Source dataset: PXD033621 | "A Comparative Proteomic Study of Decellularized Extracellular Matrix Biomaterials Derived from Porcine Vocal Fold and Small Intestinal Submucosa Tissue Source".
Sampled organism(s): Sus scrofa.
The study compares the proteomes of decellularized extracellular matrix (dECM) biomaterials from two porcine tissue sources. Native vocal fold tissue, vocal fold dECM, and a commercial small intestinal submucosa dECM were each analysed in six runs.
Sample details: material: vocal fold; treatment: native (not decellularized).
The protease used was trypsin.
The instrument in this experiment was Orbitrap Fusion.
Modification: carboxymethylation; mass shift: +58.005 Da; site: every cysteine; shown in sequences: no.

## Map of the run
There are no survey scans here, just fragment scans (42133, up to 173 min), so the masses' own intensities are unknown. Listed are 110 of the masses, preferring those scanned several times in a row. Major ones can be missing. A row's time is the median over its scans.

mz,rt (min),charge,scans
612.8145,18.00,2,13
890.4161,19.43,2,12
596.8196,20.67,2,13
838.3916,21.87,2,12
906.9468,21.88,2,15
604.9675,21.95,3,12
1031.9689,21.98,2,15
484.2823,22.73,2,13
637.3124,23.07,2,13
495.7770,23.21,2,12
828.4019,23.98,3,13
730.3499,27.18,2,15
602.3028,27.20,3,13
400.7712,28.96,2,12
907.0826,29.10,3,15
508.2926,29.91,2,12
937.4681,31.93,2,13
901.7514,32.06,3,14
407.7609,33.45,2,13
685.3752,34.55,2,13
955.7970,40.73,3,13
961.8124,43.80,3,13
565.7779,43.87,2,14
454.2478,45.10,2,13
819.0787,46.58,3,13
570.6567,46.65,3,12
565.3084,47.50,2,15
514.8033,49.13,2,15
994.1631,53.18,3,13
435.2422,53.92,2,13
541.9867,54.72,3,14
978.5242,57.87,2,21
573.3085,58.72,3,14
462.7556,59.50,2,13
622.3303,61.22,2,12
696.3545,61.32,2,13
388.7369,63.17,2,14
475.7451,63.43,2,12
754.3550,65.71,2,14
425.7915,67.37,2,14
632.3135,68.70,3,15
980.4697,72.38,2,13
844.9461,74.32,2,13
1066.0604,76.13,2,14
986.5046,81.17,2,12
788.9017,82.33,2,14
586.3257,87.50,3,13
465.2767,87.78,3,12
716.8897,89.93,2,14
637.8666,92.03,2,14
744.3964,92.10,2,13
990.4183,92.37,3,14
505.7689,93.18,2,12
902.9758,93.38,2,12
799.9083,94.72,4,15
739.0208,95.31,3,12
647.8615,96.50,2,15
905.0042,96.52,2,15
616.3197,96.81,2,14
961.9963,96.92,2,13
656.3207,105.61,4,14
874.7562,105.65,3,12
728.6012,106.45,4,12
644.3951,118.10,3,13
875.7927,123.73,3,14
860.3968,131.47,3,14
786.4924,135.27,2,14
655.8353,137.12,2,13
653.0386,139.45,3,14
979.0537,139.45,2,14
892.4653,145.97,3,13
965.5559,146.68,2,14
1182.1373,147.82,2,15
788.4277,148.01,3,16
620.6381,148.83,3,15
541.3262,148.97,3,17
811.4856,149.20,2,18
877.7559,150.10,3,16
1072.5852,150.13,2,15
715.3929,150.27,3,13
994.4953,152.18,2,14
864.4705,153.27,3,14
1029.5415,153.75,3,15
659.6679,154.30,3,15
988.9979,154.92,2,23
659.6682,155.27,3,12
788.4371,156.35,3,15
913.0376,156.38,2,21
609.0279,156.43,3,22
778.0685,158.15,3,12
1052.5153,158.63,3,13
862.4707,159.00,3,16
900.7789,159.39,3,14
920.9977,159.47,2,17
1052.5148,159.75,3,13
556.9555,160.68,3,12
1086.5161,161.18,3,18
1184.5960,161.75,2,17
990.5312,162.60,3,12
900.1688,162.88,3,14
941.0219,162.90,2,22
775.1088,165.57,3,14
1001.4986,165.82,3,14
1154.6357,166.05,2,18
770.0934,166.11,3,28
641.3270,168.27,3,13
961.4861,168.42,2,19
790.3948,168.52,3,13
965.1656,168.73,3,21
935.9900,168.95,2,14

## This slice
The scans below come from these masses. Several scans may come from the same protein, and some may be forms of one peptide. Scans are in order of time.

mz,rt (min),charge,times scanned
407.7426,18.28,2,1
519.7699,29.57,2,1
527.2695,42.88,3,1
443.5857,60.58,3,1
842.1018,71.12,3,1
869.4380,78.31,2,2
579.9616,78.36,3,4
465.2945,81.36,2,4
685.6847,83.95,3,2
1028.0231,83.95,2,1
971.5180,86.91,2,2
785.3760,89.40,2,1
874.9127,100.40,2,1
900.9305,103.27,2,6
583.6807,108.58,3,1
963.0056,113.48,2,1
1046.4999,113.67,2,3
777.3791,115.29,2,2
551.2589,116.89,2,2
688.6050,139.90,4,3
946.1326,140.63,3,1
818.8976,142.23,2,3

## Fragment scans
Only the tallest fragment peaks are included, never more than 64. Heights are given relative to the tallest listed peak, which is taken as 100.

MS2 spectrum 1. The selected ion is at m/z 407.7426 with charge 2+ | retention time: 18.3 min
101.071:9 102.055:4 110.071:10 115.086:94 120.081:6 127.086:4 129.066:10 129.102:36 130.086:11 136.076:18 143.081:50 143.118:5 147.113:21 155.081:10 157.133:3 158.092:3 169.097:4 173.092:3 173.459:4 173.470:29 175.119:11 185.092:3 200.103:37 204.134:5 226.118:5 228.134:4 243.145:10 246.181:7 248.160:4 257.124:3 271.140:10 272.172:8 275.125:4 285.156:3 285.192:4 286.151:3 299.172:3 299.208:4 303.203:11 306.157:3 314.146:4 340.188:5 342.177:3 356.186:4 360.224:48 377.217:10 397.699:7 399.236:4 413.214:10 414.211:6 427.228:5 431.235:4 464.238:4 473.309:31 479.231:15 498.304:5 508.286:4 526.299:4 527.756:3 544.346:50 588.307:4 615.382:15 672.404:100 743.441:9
Candidate peptides: {"AAGAAIGGVK": "99%"}
Peak assignments:
672.404: y8
115.086: a2
143.081: b2
544.346: y6
360.224: y4
200.103: b3
129.102: y1-H2O
473.309: y5
147.113: y1
615.382: y7
130.086: y1-NH3
303.203: y3
243.145: a4
129.066: internal AG
271.140: b4
743.441: y9
101.071: internal AG-CO
246.181: y2
285.192: y3-H2O
228.134: internal IGG
342.177: b5
299.172: internal AIGG

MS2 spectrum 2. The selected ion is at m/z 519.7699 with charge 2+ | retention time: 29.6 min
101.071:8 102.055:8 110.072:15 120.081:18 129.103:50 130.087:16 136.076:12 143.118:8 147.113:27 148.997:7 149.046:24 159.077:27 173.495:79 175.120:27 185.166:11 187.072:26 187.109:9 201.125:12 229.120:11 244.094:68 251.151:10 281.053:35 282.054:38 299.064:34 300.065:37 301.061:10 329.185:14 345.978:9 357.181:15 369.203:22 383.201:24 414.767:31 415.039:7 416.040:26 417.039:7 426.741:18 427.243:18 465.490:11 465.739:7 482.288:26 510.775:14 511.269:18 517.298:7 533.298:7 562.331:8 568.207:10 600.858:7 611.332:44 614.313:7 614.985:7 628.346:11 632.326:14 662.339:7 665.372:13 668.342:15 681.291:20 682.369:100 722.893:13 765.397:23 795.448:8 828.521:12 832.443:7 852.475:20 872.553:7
Candidate peptides: {"DAGLAELGHR": "99%"}
Peak assignments:
682.369: y6
244.094: b3
611.332: y5
159.077: a2
175.120: y1
187.072: b2
482.288: y4
369.203: y3
852.475: y8
427.243: y8++ 13C
426.741: y8++
110.072: imm. H
357.181: b4
510.775: precursor-H2O++
329.185: a4
102.055: imm. E
795.448: y7

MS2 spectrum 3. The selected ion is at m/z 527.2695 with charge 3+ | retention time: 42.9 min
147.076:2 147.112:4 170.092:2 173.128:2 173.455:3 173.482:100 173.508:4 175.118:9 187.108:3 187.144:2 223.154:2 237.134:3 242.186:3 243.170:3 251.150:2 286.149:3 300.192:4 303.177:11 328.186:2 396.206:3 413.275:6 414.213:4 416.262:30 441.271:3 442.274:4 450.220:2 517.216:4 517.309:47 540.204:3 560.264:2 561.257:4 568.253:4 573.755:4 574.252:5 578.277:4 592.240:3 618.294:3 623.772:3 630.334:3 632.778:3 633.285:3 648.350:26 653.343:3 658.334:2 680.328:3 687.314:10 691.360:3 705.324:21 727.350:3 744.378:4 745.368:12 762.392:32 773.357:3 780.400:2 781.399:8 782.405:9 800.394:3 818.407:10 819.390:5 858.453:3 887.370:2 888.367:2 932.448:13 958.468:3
Candidate peptides: {"IKGCTGSLNMTLQR": "99%"}
Peak assignments:
517.309: y4
762.392: y6
416.262: y3
648.350: y5
705.324: b7
932.448: b9
745.368: y6-NH3
303.177: y2
687.314: b7-H2O
818.407: b8
175.118: y1
744.378: y6-H2O
630.334: y5-H2O
858.453: y7-NH3
800.394: b8-H2O
286.149: y2-NH3
618.294: b6
242.186: b2

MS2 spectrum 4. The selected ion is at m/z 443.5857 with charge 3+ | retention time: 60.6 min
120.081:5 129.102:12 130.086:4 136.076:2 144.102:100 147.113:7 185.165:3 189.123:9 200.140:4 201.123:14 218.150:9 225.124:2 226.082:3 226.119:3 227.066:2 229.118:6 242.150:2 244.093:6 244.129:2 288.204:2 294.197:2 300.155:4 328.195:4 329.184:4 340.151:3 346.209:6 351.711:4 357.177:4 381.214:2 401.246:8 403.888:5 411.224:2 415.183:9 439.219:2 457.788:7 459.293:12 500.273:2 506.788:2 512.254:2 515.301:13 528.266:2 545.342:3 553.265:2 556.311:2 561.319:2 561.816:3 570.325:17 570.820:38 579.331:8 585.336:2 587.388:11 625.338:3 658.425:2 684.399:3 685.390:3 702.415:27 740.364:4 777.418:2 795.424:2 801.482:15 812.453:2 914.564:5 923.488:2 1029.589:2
Candidate peptides: unidentified

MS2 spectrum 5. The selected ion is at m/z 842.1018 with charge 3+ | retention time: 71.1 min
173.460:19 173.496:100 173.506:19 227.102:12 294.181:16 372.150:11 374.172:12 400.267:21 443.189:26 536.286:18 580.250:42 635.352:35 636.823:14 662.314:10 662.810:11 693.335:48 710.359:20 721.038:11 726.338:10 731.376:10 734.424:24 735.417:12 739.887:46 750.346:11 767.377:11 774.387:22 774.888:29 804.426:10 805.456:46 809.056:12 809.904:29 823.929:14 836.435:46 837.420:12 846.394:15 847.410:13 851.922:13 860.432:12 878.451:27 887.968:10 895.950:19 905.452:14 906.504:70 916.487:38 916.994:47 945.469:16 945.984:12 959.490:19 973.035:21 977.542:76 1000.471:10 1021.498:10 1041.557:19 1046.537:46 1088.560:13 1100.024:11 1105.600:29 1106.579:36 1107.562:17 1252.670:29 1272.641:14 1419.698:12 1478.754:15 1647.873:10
Candidate peptides: {"[Acetyl]-ASGNAHIGKPAPEFQATAVVNGAFK": "99%"}
Peak assignments:
977.542: y10
906.504: y9
693.335: b7
916.994: y18++ 13C
836.435: precursor-NH3+++
1046.537: b11
805.456: y8
739.887: y14++
580.250: b6
916.487: y18++
635.352: y6
1252.670: y12
774.888: b15++ 13C
809.904: b16++
1105.600: y11
878.451: b9
443.189: b5
734.424: y7
774.387: b15++
973.035: y19++
710.359: b14++
895.950: b18++
1041.557: y20++
536.286: y5
1107.562: b23-NH3++
945.469: b19++
294.181: y2
1478.754: y14
1272.641: b13
823.929: y16++
636.823: b13++
851.922: b17-NH3++
1088.560: y11-NH3
860.432: b17++
1419.698: b14
227.102: internal PE
374.172: internal PEF
750.346: b8
372.150: b4
804.426: y24+++
887.968: y17++
731.376: y14-NH3++

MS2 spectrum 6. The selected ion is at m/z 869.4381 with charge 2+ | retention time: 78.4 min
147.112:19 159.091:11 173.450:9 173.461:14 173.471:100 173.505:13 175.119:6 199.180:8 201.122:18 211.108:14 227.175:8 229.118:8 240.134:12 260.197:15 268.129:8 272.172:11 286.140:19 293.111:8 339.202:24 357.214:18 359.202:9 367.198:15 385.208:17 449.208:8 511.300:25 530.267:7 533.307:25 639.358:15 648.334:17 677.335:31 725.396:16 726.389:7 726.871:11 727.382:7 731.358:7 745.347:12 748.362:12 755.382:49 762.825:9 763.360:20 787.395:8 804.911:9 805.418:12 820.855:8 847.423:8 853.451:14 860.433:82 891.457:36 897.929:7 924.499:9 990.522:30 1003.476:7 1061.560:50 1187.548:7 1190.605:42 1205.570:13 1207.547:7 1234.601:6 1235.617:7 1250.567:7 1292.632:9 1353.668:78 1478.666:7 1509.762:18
Candidate peptides: {"EVGVYEAVKDDSWLK": "99%"}
Peak assignments:
860.433: precursor-H2O++
1353.668: y11
1061.560: y9
755.382: y13++
1190.605: y10
891.457: y7
677.335: y11++
990.522: y8
533.307: y4
763.360: y6
286.140: b3
147.112: y1
201.122: a2
1509.762: y13
357.214: a4
385.208: b4
648.334: y5
367.198: b4-H2O
260.197: y2
211.108: b2-H2O
1205.570: b11
805.418: y14++ 13C
745.347: y6-H2O
159.091: imm. W
726.871: y12++
804.911: y14++
268.129: b3-H2O
293.111: internal YE
847.423: b8
229.118: b2
1478.666: b13
530.267: b5-H2O
1187.548: b11-H2O

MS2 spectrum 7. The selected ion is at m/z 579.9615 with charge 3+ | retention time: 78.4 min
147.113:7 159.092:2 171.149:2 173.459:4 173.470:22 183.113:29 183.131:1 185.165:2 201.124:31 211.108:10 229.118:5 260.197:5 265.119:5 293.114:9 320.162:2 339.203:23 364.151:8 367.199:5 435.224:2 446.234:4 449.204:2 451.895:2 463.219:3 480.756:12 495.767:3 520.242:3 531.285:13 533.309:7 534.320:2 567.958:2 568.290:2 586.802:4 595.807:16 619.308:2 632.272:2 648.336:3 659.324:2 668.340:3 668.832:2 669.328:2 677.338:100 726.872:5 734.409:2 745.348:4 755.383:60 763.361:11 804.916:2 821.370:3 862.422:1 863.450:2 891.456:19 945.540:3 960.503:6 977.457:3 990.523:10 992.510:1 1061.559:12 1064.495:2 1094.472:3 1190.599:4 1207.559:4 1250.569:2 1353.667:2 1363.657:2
Same neutral mass as scan 6, in a different charge state and at about the same time. The peaks in common include that scan's y8, y9, y10, y11, y11++, y12++, y13++ and y14++.
Candidate peptides: {"EVGVYEAVKDDSWLK": "99%"}
Peak assignments:
677.338: y11++
755.383: y13++
201.124: a2
891.456: y7
595.807: y10++
531.285: y9++
1061.559: y9
763.361: y6
990.523: y8
211.108: b2-H2O
293.114: internal YE
364.151: internal YEA
147.113: y1
533.309: y4
367.199: b4-H2O
265.119: internal YE-CO
260.197: y2
726.872: y12++
229.118: b2
1190.599: y10
586.802: y10-H2O++
745.348: y6-H2O
446.234: y7++
648.336: y5
495.767: y8++
463.219: internal VYEA
1353.667: y11
159.092: imm. W
320.162: internal GVY
804.916: y14++
449.204: internal GVYE

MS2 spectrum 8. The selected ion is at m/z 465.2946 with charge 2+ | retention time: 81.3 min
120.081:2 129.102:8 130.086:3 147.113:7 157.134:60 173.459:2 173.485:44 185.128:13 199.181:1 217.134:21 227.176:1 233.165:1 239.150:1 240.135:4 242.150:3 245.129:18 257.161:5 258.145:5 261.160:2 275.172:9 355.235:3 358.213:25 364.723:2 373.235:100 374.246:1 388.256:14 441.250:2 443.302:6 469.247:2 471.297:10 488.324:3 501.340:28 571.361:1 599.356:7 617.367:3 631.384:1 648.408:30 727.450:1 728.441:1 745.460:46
Candidate peptides: {"ALPFLLQK": "99%"}
Peak assignments:
373.235: y6++
157.134: a2
745.460: y6
648.408: y5
501.340: y4
358.213: internal LPF
217.134: internal PF-CO
245.129: internal PF
388.256: y3
185.128: b2
471.297: internal LPFL
275.172: y2
129.102: y1-H2O
147.113: y1
599.356: internal PFLLQ
258.145: y2-NH3
257.161: y2-H2O
242.150: internal LQ
130.086: y1-NH3
355.235: internal LLQ
120.081: imm. F
261.160: internal FL
364.723: y6-NH3++
728.441: y6-NH3
233.165: internal FL-CO
374.246: internal FLL
227.176: internal LL
199.181: internal LL-CO
631.384: y5-NH3

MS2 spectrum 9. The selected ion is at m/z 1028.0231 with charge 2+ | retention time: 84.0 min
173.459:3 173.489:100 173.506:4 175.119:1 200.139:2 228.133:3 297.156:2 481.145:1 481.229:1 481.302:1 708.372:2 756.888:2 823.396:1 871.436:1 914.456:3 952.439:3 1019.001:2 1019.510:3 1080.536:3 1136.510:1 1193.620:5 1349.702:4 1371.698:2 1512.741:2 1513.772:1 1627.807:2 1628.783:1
Candidate peptides: {"NLSLDYGVLKEDEGIAYR": "99%"}
Peak assignments:
1193.620: y10
1349.702: y12
1080.536: y9
952.439: y8
1019.510: precursor-NH3++
228.133: b2
914.456: y16++
756.888: y13++
1019.001: precursor-H2O++
200.139: a2
297.156: b3-H2O
1512.741: y13
708.372: y6
1627.807: y14
175.119: y1
823.396: y7

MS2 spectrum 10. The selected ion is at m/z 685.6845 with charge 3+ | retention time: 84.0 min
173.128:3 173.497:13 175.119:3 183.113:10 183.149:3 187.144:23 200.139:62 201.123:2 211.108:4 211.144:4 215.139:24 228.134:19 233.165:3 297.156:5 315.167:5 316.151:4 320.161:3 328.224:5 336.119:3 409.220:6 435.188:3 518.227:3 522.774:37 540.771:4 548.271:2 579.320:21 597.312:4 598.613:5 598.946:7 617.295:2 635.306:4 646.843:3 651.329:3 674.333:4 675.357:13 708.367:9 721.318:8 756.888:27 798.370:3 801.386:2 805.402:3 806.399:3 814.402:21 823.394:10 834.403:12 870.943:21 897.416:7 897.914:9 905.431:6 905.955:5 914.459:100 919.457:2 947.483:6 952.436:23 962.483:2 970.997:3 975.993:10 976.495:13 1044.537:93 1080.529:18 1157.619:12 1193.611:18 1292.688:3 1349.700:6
Same neutral mass as scan 9, at another charge and at about the same time. Shared peaks include scan 9's y6, y7, y8, y9, y10, y12, y13++ and y16++.
Candidate peptides: {"NLSLDYGVLKEDEGIAYR": "99%"}
Peak assignments:
914.459: y16++
200.139: a2
756.888: y13++
952.436: y8
814.402: y14++
870.943: y15++
579.320: y5
228.134: b2
1080.529: y9
1193.611: y10
675.357: y12++
183.113: internal LS-H2O
823.394: y7
708.367: y6
1349.700: y12
409.220: y3
905.955: y16-NH3++
297.156: b3-H2O
315.167: b3
597.312: y10++
211.108: b2-NH3
540.771: y9++
316.151: internal SLD
173.128: internal LS-CO
175.119: y1
970.997: y17++
805.402: y14-H2O++
435.188: internal DYGV
336.119: internal DYG
320.161: internal YGV
1292.688: y11
646.843: y11++
962.483: y17-NH3++
201.123: internal LS
Probable second peptide in the scan: TIIPLISQCTPK (2+, m/z 686.38): b2 215.139, b3 328.224, y6 721.318, y7 834.403, y8 947.483, y9 1044.537, y10 1157.619

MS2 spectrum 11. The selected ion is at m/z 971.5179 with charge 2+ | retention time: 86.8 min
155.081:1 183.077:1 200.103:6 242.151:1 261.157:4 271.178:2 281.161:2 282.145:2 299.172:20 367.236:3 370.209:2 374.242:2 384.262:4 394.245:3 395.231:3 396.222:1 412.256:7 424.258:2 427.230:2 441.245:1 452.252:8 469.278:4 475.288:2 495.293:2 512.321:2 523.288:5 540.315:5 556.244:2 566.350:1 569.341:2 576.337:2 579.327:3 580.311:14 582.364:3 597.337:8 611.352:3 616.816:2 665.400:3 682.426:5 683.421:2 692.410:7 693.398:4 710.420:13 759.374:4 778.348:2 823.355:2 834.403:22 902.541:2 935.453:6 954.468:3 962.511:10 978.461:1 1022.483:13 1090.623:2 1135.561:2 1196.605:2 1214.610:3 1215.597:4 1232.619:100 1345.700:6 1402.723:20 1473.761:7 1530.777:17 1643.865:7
Candidate peptides: {"QAVLGAGLPISTPCTTINK": "99%"}
Peak assignments:
1232.619: y11
834.403: y7
299.172: b3
1402.723: y13
1530.777: y15
580.311: b7-NH3
710.420: b8
1022.483: y9
962.511: precursor-H2O++
452.252: b5-NH3
597.337: b7
1473.761: y14
412.256: b4
1643.865: y16
692.410: b8-H2O
200.103: b2
935.453: y8
1345.700: y12
682.426: a8
523.288: b6-NH3
540.315: b6
469.278: b5
1215.597: y11-NH3
693.398: b8-NH3
261.157: y2
384.262: a4
579.327: b7-H2O
1214.610: y11-H2O
395.231: b4-NH3
394.245: b4-H2O
271.178: a3
282.145: b3-NH3
616.816: y11++
281.161: b3-H2O
475.288: y4
576.337: y5
374.242: y3
569.341: a7
902.541: b10-H2O
1090.623: b12-H2O
512.321: a6
1135.561: y10
242.151: internal LGA
183.077: b2-NH3

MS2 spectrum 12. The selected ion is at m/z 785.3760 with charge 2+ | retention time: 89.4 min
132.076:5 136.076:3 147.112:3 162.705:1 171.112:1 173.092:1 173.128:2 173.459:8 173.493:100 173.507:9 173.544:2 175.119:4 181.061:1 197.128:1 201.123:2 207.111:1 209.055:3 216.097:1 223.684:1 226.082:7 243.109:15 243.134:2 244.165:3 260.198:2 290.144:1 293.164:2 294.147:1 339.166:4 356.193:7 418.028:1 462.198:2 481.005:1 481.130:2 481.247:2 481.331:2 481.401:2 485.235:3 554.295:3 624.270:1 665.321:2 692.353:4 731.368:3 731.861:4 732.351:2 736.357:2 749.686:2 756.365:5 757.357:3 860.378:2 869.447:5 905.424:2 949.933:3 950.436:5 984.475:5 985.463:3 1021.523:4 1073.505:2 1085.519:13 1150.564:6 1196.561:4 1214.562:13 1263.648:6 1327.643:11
Candidate peptides: {"NQLETDISDM[Oxidation]FLK": "99%"}
Peak assignments:
243.109: b2
1214.562: y10
1085.519: y9
1327.643: y11
226.082: b2-NH3
356.193: b3
1263.648: y11-CH4SO
1150.564: y10-CH4SO
756.365: y6
984.475: y8
869.447: y7
1021.523: y9-CH4SO
1196.561: y10-H2O
339.166: b3-NH3
147.112: y1
554.295: y4
485.235: b4
260.198: y2

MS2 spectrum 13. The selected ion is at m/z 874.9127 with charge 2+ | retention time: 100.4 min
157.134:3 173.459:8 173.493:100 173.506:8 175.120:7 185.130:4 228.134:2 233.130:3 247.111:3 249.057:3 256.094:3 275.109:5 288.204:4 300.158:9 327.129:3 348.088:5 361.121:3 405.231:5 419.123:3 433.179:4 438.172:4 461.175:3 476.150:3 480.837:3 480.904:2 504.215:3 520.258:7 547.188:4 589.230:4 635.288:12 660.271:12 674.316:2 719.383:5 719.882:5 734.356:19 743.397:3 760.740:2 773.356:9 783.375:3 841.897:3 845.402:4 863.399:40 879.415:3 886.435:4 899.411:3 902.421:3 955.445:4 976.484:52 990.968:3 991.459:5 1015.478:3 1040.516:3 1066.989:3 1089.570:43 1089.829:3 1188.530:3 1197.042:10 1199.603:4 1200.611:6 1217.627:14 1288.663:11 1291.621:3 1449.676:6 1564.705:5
Candidate peptides: {"LADCAQLLEVDDMVR": "99%"}
Peak assignments:
976.484: y8
1089.570: y9
863.399: y7
734.356: y6
1217.627: y10
635.288: y5
660.271: b6
1288.663: y11
773.356: b7
300.158: b3
520.258: y4
175.120: y1
1200.611: y10-NH3
1449.676: y12
405.231: y3
348.088: internal ADC
1564.705: y13
886.435: b8
433.179: a4
185.130: b2
419.123: internal ADCA
461.175: b4
476.150: internal DCAQ
361.121: internal CAQ
1015.478: b9
157.134: a2

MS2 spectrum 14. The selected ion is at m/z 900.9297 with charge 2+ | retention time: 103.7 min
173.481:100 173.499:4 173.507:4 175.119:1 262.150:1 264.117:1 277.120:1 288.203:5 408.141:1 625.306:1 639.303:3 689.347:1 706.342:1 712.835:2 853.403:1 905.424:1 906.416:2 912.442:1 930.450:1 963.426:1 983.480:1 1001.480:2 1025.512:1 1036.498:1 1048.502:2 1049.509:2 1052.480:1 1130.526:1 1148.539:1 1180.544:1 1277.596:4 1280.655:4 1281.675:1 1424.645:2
Candidate peptides: {"ELAEEKETAFEFLSSA": "90%"}
Peak assignments:
1277.596: b11
639.303: b11++
1424.645: b12
712.835: b12++
1001.480: b9
853.403: y8-H2O
930.450: b8
1130.526: b10-H2O
983.480: b9-H2O
1148.539: b10
912.442: b8-H2O
264.117: y3

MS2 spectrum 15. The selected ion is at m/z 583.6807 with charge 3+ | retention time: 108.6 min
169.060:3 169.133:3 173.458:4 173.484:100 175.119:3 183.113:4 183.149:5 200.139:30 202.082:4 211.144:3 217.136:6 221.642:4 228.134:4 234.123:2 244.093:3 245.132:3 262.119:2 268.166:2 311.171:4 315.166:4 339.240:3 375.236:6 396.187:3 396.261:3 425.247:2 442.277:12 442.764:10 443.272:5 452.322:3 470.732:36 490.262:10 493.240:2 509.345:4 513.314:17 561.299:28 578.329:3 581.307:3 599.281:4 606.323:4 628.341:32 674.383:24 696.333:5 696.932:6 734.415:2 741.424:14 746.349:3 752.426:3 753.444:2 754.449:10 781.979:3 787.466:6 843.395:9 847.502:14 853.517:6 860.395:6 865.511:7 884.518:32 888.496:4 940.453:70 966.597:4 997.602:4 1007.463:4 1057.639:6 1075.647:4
Candidate peptides: {"EGGLGPLKIPLLADVTR": "99%"}
Peak assignments:
884.518: y8
561.299: y5
674.383: y6
847.502: b9-H2O
442.764: y8++
490.262: y4
865.511: b9
696.932: y13++
787.466: y7
1057.639: b11-H2O
375.236: y3
228.134: internal GGL
606.323: b7-H2O
997.602: y9
1075.647: b11
752.426: b8
339.240: internal PLK
396.261: internal GPLK
396.187: b5-H2O
175.119: y1
452.322: internal PLKI
169.060: b2-H2O
781.979: y15++
244.093: b3
268.166: internal LGP
734.415: b8-H2O
493.240: b6-H2O

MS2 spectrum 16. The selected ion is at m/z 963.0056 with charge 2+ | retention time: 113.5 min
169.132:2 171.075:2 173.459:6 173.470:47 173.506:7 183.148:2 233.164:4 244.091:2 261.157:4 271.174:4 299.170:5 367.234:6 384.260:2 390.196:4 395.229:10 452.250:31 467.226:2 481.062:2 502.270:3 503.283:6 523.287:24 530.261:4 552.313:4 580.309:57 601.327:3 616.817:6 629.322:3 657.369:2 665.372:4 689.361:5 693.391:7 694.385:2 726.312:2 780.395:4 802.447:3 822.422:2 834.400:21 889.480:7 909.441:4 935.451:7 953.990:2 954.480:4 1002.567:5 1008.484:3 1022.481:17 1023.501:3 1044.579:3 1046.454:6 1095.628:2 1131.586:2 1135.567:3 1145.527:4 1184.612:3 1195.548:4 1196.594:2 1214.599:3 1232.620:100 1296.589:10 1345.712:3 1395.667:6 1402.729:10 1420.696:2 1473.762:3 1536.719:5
Relative to scan 11, this peptide measures about 17.02 Da lighter. Shared peaks include scan 11's y8, y9, y10, y11, y11++, y12, y13 and y14. Shifted by that mass: that scan's b4 to 395.229, b5 to 452.250, b6 to 523.287, b7 to 580.309, b8 to 693.391.
Candidate peptides: {"[Gln->pyro-Glu]-QAVLGAGLPISTPCTTINK": "99%"}
Peak assignments:
1232.620: y11
580.309: b7
452.250: b5
523.287: b6
834.400: y7
1022.481: y9
395.229: b4
1402.729: y13
693.391: b8
935.451: y8
616.817: y11++
367.234: a4
299.170: internal LGAG
261.157: y2
552.313: a7
1345.712: y12
1214.599: y11-H2O
1135.567: y10
1473.762: y14
Probable second peptide in the scan: FLQDCQELSLWINEK (2+, m/z 962.46): y3 390.196, y4 503.283, y5 689.361, y6 802.447, y7 889.480, y8 1002.567

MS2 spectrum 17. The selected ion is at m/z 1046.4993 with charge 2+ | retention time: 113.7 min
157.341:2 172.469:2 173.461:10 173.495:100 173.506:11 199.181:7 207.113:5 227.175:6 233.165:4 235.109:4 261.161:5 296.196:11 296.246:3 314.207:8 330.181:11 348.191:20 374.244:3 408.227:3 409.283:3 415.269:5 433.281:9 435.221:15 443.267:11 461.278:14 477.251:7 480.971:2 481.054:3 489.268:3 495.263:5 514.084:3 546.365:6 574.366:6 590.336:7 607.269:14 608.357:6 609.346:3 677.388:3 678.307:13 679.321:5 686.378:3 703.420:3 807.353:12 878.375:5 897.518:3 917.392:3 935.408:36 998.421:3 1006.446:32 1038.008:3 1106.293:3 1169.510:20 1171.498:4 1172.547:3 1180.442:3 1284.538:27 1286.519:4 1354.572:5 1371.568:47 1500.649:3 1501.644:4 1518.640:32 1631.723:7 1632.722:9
Candidate peptides: unassigned
A peptide near this m/z would explain some peaks: LLSFLFSNYAGAEAGDSGGSK (2+, m/z 1046.01): b2 227.175, b3 314.207, y5 435.221, b4 461.278, y7 607.269, y8 678.307, y9 807.353, y11 935.408, y12 1006.446, y13 1169.510

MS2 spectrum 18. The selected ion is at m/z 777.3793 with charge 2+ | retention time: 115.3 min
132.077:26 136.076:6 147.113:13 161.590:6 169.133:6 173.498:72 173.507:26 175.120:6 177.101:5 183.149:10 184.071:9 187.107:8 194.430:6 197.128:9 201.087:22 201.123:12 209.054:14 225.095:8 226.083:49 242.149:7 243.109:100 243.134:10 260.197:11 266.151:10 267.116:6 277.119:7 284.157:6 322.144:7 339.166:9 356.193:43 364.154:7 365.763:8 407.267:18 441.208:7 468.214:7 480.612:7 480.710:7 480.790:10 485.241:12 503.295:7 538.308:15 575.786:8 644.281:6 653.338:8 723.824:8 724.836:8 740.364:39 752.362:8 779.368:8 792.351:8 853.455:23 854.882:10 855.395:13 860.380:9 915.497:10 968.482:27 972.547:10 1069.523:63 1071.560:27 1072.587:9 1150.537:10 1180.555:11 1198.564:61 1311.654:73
Against scan 12, this peptide measures about 15.99 Da lighter. Shared peaks include scan 12's b2, b3, b4, y1 and y2. Moved by the same mass: that scan's y4 to 538.308, y6 to 740.364, y7 to 853.455, y8 to 968.482, y9 to 1069.523.
Candidate peptides: {"NQLETDISDMFLK": "99%"}
Peak assignments:
243.109: b2
1311.654: y11
1069.523: y9
1198.564: y10
226.083: b2-NH3
356.193: b3
740.364: y6
968.482: y8
853.455: y7
407.267: y3
538.308: y4
147.113: y1
201.123: internal IS
485.241: b4
1180.555: y10-H2O
260.197: y2
243.134: internal LE
339.166: b3-NH3
653.338: y5
225.095: b2-H2O
468.214: b4-NH3
242.149: internal QL

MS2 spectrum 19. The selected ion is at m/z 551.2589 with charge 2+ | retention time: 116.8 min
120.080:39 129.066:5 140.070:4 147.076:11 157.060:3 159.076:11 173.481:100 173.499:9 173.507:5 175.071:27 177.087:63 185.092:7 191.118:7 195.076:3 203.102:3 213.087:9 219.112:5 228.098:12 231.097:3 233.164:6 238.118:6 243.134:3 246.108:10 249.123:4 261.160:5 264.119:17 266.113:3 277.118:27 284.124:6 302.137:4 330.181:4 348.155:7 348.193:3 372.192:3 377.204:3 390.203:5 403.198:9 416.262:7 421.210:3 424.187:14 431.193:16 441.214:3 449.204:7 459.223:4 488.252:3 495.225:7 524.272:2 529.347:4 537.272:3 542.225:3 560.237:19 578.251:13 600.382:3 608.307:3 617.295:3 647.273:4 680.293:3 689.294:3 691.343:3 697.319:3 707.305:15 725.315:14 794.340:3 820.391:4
Against scan 14, this peptide measures about 699.34 Da lighter. The peaks in common include scan 14's y3. Shifted by that mass: scan 14's b9 to 302.137 (b3 here), b10 to 449.204 (b4 here), b11 to 578.251 (b5 here), b12 to 725.315 (b6 here).
Candidate peptides: {"ETAFEFLSSA": "99%"}
Peak assignments:
177.087: y2
120.080: imm. F
175.071: internal SS
277.118: internal FE
560.237: b5-H2O
264.119: y3
431.193: b4-H2O
707.305: b6-H2O
424.187: internal FEF
725.315: b6
578.251: b5
147.076: internal SS-CO
159.076: y2-H2O
246.108: y3-H2O
213.087: b2-H2O
348.155: internal AFE
449.204: b4
495.225: internal AFEF
191.118: internal AF-CO
284.124: b3-H2O
233.164: internal FL-CO
390.203: internal EFL
261.160: internal FL
219.112: internal AF
330.181: internal FLS-H2O
302.137: b3
820.391: b7-H2O
249.123: internal FE-CO
157.060: internal SS-H2O
372.192: internal EFL-H2O
377.204: y4
348.193: internal FLS
203.102: a2
537.272: internal FEFL
697.319: a6
421.210: a4
231.097: b2
524.272: y5

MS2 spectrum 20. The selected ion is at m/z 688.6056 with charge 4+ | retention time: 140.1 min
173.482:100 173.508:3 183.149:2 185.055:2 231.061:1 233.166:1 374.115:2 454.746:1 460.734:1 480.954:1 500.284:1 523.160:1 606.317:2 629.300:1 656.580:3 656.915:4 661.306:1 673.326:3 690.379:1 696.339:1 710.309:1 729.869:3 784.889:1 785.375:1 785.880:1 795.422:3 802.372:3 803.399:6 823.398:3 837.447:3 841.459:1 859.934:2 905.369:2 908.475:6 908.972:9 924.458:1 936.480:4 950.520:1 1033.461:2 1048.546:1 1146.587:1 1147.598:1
Candidate peptides: {"DNTIEHLLPLFLAQLKDECPEVR": "99%"}
Peak assignments:
908.972: y15++ 13C
908.475: y15++
803.399: y13++
936.480: b8
673.326: y11++
729.869: y12++
823.398: b7
1033.461: y8
905.369: y7
859.934: y14++
500.284: y4
710.309: b6
841.459: y21+++
629.300: y10-NH3++
661.306: y5

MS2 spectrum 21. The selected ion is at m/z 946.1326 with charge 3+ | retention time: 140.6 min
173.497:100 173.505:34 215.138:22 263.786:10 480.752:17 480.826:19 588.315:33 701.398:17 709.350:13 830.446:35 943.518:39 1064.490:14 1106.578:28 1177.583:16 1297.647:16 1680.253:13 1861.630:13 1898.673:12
Candidate peptides: {"EIPLDKEMQDAFQNAYLELGGLGER": "90%"}
Peak assignments:
943.518: y9
830.446: y8
588.315: y6
1106.578: y10
215.138: a2
701.398: y7
1297.647: y23++
709.350: b12++

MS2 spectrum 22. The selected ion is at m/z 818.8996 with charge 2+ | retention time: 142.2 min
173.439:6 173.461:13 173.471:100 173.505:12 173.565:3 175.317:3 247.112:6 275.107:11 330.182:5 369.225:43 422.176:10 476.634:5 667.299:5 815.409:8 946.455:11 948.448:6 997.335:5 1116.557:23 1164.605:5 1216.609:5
Candidate peptides: {"LCFVGLMSMIDPPR": "90%"}
Peak assignments:
369.225: y3
1116.557: y10
275.107: b2
946.455: y8
422.176: b3
815.409: y7
247.112: a2

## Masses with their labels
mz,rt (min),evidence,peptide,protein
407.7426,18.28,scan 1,AAGAAIGGVK,Calponin-homology (CH) domain-containing protein (A0A8D0MQ24)
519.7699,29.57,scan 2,DAGLAELGHR,PBXIP1
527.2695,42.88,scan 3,IKGCTGSLNMTLQR,PDLIM5
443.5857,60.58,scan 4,unassigned,-
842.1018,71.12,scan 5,[Acetyl]-ASGNAHIGKPAPEFQATAVVNGAFK,PRDX2
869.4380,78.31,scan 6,EVGVYEAVKDDSWLK,MDH1
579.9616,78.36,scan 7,EVGVYEAVKDDSWLK,MDH1
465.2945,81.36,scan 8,ALPFLLQK,BPIFB5
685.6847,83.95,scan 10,NLSLDYGVLKEDEGIAYR,PRDX2
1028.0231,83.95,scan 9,NLSLDYGVLKEDEGIAYR,PRDX2
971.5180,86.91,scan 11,QAVLGAGLPISTPCTTINK,ACAT1
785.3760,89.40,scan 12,NQLETDISDM[Oxidation]FLK,BPIFB5
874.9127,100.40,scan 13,LADCAQLLEVDDMVR,Calponin-homology (CH) domain-containing protein (A0A8D0MQ24)
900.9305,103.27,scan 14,ELAEEKETAFEFLSSA,MDH1
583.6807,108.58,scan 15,EGGLGPLKIPLLADVTR,PRDX2
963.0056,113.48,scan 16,[Gln->pyro-Glu]-QAVLGAGLPISTPCTTINK,ACAT1
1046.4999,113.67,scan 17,unassigned,-
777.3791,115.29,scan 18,NQLETDISDMFLK,BPIFB5
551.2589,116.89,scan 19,ETAFEFLSSA,MDH1
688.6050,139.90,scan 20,DNTIEHLLPLFLAQLKDECPEVR,PPP2R1A
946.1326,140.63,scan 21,EIPLDKEMQDAFQNAYLELGGLGER,ATP1A2
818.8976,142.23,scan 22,LCFVGLMSMIDPPR,ATP1A2

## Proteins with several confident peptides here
- Scans 1 and 13: 2 peptides of Calponin-homology (CH) domain-containing protein (A0A8D0MQ24). These scans cover residues 484-493 and 561-575 of its 606 residues.
- Scans 5, 9, 10 and 15: 3 peptides of Peroxiredoxin-2 (PRDX2, A0A4X1THN3). These scans cover residues 150-174 and 241-275 of its 357 residues.
- Scans 6, 7, 14 and 19: 3 peptides of Malate dehydrogenase, cytoplasmic (MDH1, P11708). These scans cover residues 206-220 and 319-334 of its 334 residues.
- Scans 8, 12 and 18: 2 peptides of Long palate lung and nasal epithelium protein 5 (BPIFB5, A0A4X1T131). These scans cover residues 32-44 and 208-215 of its 492 residues.
- Scans 21 and 22: 2 peptides of Sodium/potassium-transporting ATPase subunit alpha-2 (ATP1A2, D2WKD8). These scans cover residues 524-548 and 580-593 of its 1020 residues.